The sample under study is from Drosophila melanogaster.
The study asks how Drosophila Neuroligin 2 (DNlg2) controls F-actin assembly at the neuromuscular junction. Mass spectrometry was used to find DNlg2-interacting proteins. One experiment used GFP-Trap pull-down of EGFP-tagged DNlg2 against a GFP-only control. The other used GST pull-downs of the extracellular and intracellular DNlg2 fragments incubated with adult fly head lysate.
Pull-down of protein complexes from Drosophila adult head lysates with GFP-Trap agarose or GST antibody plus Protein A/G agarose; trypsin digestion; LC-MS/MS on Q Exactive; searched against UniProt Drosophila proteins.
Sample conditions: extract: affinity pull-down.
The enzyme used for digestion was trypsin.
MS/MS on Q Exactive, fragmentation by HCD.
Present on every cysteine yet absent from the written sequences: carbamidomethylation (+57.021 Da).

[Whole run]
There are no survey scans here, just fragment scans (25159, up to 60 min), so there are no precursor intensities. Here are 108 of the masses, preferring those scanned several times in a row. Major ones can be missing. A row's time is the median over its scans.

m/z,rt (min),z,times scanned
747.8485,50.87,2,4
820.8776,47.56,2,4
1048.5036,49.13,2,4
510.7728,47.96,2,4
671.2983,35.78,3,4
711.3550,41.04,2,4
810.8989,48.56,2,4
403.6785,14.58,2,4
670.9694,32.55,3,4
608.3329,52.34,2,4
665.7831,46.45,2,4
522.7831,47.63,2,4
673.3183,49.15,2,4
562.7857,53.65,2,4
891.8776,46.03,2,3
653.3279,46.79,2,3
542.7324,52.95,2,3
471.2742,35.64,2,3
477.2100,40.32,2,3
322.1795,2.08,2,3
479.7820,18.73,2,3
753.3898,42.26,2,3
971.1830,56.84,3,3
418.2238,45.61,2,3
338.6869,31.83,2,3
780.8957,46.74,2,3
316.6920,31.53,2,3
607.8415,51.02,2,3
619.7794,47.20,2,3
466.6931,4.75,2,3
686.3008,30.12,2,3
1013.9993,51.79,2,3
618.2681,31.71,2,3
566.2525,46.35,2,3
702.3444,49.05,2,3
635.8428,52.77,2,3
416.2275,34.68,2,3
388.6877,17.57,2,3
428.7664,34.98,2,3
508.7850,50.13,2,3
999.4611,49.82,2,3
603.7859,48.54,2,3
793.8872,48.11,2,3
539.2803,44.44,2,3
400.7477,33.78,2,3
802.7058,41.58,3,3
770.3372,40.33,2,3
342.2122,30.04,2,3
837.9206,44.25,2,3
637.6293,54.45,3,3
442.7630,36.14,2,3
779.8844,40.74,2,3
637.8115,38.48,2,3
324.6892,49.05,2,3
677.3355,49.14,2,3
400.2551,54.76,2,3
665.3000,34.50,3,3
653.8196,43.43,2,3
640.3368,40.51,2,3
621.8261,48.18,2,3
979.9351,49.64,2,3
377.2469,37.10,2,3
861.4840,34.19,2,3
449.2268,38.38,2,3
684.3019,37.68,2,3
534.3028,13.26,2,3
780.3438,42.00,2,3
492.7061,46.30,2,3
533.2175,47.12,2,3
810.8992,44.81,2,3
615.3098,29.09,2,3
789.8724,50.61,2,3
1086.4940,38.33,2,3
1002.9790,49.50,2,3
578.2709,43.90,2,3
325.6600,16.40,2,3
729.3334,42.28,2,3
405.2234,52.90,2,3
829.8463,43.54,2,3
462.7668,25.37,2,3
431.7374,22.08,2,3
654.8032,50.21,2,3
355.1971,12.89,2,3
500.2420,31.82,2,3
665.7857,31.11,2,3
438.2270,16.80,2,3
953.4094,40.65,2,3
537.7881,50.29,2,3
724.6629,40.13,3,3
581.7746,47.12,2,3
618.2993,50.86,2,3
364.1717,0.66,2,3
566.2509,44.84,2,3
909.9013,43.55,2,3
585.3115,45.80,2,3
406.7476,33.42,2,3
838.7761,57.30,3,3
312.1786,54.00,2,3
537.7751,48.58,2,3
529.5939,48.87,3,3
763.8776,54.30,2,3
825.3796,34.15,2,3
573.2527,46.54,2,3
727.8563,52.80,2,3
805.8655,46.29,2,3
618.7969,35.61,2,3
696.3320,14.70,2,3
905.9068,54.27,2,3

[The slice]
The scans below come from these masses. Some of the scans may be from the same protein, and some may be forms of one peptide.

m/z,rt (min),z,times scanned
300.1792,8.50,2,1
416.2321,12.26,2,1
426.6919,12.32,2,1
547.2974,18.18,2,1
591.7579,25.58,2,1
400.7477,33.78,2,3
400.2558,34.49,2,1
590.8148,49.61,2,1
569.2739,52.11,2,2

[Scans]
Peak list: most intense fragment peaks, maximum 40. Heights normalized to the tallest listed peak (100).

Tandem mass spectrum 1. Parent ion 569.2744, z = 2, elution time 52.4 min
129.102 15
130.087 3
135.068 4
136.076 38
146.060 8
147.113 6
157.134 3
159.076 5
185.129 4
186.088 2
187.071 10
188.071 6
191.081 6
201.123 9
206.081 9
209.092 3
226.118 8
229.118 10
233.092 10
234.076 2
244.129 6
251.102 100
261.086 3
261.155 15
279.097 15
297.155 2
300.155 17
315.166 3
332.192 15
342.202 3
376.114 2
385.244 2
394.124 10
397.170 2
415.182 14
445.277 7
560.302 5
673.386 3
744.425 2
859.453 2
Rank 1: DYDALDIANK 99%
Source protein: IP17216p (RpL23a, A1A6X4)
Labelled peaks: 129.102 [y1-H2O] | 130.087 [y1-NH3] | 136.076 [imm(Y)] | 147.113 [y1] | 157.134 [AL-CO internal] | 159.076 [DA-CO internal] | 185.129 [AL internal] | 186.088 [AN internal] | 187.071 [DA internal] | 201.123 [LD-CO internal] | 229.118 [LD internal] | 244.129 [y2-NH3] | 251.102 [a2] | 261.086 [b2-H2O] | 261.155 [y2] | 279.097 [b2] | 300.155 [DAL internal] | 315.166 [y3-NH3] | 332.192 [y3] | 342.202 [LDI internal] | 376.114 [b3-H2O] | 394.124 [b3] | 415.182 [DALD internal] | 445.277 [y4] | 560.302 [y5] | 673.386 [y6] | 744.425 [y7] | 859.453 [y8]

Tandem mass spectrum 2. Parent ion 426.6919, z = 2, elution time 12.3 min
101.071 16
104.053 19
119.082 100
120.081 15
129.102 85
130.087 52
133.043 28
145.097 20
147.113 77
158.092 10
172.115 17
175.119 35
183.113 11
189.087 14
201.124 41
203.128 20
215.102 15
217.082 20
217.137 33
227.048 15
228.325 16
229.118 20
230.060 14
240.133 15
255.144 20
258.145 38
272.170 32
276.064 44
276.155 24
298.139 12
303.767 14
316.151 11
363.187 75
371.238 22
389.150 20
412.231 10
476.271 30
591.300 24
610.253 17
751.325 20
Rank 1: TCDLSEK 99%
Source protein: AT15809p (mfas-RK, E8NH73)
Labelled peaks: 129.102 [y1-H2O] | 130.087 [y1-NH3] | 133.043 [imm(C(cam))] | 147.113 [y1] | 258.145 [y2-H2O] | 276.155 [y2] | 298.139 [DLS-H2O internal] | 316.151 [DLS internal] | 363.187 [y3] | 389.150 [CDL internal] | 476.271 [y4] | 591.300 [y5] | 751.325 [y6]

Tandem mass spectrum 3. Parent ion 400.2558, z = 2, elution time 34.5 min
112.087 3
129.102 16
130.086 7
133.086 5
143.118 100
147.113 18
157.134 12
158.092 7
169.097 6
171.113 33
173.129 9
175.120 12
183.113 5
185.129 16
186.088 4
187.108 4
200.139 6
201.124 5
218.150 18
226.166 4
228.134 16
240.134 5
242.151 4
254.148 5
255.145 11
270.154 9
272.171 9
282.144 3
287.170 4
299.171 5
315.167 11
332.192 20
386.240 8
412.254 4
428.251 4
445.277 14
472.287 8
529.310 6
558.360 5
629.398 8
Rank 1: AVALLNAK 99%
Source protein: IP17216p (RpL23a, A1A6X4)
Labelled peaks: 129.102 [y1-H2O] | 130.086 [y1-NH3] | 143.118 [a2] | 147.113 [y1] | 157.134 [AL-CO internal] | 158.092 [NA-CO internal] | 171.113 [b2] | 185.129 [AL internal] | 186.088 [NA internal] | 200.139 [y2-H2O] | 201.124 [y2-NH3] | 218.150 [y2] | 228.134 [LN internal] | 242.151 [b3] | 299.171 [LNA internal] | 315.167 [y3-NH3] | 332.192 [y3] | 412.254 [ALLN internal] | 428.251 [y4-NH3] | 445.277 [y4] | 558.360 [y5] | 629.398 [y6]

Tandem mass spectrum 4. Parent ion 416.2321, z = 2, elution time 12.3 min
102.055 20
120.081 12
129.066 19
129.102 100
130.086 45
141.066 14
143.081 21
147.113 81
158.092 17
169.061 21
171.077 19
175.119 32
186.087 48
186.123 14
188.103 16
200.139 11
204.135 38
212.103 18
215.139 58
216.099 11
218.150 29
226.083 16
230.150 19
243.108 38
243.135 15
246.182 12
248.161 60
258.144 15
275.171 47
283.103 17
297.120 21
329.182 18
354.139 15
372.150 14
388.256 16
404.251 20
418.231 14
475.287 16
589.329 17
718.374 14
Rank 1: IENAGVTK 99%
Source protein: AT15809p (mfas-RK, E8NH73)
Labelled peaks: 102.055 [imm(E)] | 129.102 [y1-H2O] | 130.086 [y1-NH3] | 147.113 [y1] | 215.139 [a2] | 230.150 [y2-H2O] | 243.108 [NAG internal] | 243.135 [b2] | 248.161 [y2] | 258.144 [GVT internal] | 329.182 [a3] | 372.150 [ENAG internal] | 404.251 [y4] | 475.287 [y5] | 589.329 [y6] | 718.374 [y7]

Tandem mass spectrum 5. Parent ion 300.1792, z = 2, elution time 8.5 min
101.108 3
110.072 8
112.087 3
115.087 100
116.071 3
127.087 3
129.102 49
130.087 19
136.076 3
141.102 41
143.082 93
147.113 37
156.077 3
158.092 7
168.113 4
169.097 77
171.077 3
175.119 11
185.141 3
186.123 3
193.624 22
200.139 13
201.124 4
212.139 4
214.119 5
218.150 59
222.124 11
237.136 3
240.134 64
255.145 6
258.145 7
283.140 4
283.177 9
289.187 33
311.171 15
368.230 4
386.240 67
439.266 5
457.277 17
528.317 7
Rank 1: AAAPAAK 99%
Source protein: IP17216p (RpL23a, A1A6X4)
Labelled peaks: 101.108 [imm(K)] | 115.087 [a2] | 129.102 [y1-H2O] | 130.087 [y1-NH3] | 141.102 [AP-CO internal] | 143.082 [b2] | 147.113 [y1] | 169.097 [AP internal] | 186.123 [a3] | 193.624 [y4++] | 200.139 [y2-H2O] | 201.124 [y2-NH3] | 214.119 [b3] | 218.150 [y2] | 240.134 [AAP internal] | 283.177 [a4] | 289.187 [y3] | 311.171 [b4] | 368.230 [y4-H2O] | 386.240 [y4] | 457.277 [y5] | 528.317 [y6]

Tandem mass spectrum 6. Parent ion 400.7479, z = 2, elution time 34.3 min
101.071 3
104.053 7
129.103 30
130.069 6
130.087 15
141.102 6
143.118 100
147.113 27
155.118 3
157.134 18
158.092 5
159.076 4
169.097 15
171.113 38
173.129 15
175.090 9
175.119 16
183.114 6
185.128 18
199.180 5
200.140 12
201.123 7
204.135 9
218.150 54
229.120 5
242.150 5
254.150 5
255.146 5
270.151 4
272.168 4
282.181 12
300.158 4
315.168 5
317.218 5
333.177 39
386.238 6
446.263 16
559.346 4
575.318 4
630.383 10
Relative to scan 3, the neutral mass is about 0.98 Da heavier. Shared peaks include that scan's b2, b3, y1 and y2. Shifted by that mass: that scan's y3 to 333.177, y4 to 446.263, y5 to 559.346, y6 to 630.383.
Rank 1: AVALLN(deam)AK 99%
Source protein: IP17216p (RpL23a, A1A6X4)
Labelled peaks: 129.103 [y1-H2O] | 130.087 [y1-NH3] | 143.118 [a2] | 147.113 [y1] | 157.134 [AL-CO internal] | 171.113 [b2] | 185.128 [AL internal] | 200.140 [y2-H2O] | 201.123 [y2-NH3] | 218.150 [y2] | 229.120 [LN(deam) internal] | 242.150 [b3] | 300.158 [LN(deam)A internal] | 315.168 [y3-H2O] | 333.177 [y3] | 446.263 [y4] | 559.346 [y5] | 630.383 [y6]

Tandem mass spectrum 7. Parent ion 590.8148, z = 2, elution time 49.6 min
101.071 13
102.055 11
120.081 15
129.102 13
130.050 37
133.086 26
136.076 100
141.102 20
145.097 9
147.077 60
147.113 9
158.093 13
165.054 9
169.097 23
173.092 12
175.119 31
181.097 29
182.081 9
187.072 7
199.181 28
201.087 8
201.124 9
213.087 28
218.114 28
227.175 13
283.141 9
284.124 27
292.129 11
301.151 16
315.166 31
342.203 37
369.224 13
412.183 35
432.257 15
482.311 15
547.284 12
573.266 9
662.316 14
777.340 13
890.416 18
Rank 1: ILDLPDAQPAQ 99%
Source protein: mitogen-activated protein kinase kinase (lic, O62602)
Labelled peaks: 101.071 [imm(Q)] | 130.050 [y1-NH3] | 147.077 [y1] | 199.181 [a2] | 201.087 [y2-NH3] | 218.114 [y2] | 227.175 [b2] | 284.124 [PDA internal] | 315.166 [y3] | 342.203 [b3] | 412.183 [PDAQ internal]

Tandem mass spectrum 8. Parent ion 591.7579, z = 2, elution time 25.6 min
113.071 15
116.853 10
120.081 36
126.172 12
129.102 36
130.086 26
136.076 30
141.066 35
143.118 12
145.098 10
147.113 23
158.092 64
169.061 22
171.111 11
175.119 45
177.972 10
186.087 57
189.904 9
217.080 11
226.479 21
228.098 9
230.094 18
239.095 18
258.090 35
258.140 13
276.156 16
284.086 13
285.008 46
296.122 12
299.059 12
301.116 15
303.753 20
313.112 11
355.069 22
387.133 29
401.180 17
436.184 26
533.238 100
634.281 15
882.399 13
Rank 1: NADFTTPCEK 99%
Source protein: AT15809p (mfas-RK, E8NH73)
Labelled peaks: 120.081 [imm(F)] | 129.102 [y1-H2O] | 130.086 [y1-NH3] | 147.113 [y1] | 158.092 [a2] | 169.061 [b2-NH3] | 186.087 [b2] | 230.094 [PC-CO internal] | 258.090 [PC internal] | 258.140 [y2-H2O] | 276.156 [y2] | 284.086 [b3-NH3] | 301.116 [b3] | 387.133 [PCE internal] | 436.184 [y3] | 533.238 [y4] | 634.281 [y5] | 882.399 [y7]

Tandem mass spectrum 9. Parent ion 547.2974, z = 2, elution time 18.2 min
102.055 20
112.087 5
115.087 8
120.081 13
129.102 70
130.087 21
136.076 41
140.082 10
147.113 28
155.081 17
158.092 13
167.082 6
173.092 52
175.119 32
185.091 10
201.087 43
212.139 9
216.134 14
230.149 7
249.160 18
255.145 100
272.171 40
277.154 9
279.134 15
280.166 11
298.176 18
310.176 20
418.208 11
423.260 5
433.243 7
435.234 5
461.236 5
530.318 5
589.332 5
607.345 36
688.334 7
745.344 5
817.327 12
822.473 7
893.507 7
Rank 1: AEASKPSIYK 99%
Source protein: AT15809p (mfas-RK, E8NH73)
Labelled peaks: 102.055 [imm(E)] | 129.102 [y1-H2O] | 130.087 [y1-NH3] | 136.076 [imm(Y)] | 147.113 [y1] | 173.092 [a2] | 201.087 [b2] | 280.166 [PSI-H2O internal] | 298.176 [PSI internal] | 310.176 [y2] | 423.260 [y3] | 461.236 [PSIY internal] | 589.332 [y5-H2O] | 607.345 [y5] | 822.473 [y7] | 893.507 [y8]

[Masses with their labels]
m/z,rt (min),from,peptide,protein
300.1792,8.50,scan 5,AAAPAAK,RpL23a
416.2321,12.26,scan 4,IENAGVTK,mfas-RK
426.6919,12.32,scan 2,TCDLSEK,mfas-RK
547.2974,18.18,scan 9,AEASKPSIYK,mfas-RK
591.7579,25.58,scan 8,NADFTTPCEK,mfas-RK
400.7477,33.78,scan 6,AVALLN(deam)AK,RpL23a
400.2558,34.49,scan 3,AVALLNAK,RpL23a
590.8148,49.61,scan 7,ILDLPDAQPAQ,lic
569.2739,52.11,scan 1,DYDALDIANK,RpL23a

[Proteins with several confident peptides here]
- Scans 1, 3, 5 and 6: 3 peptides of IP17216p (RpL23a, A1A6X4). These scans cover residues 41-47, 128-135 and 256-265 of its 269 residues.
- Scans 2, 4, 8 and 9: 4 peptides of AT15809p (mfas-RK, E8NH73). These scans cover residues 300-309, 377-386, 689-695 and 861-868 of its 916 residues.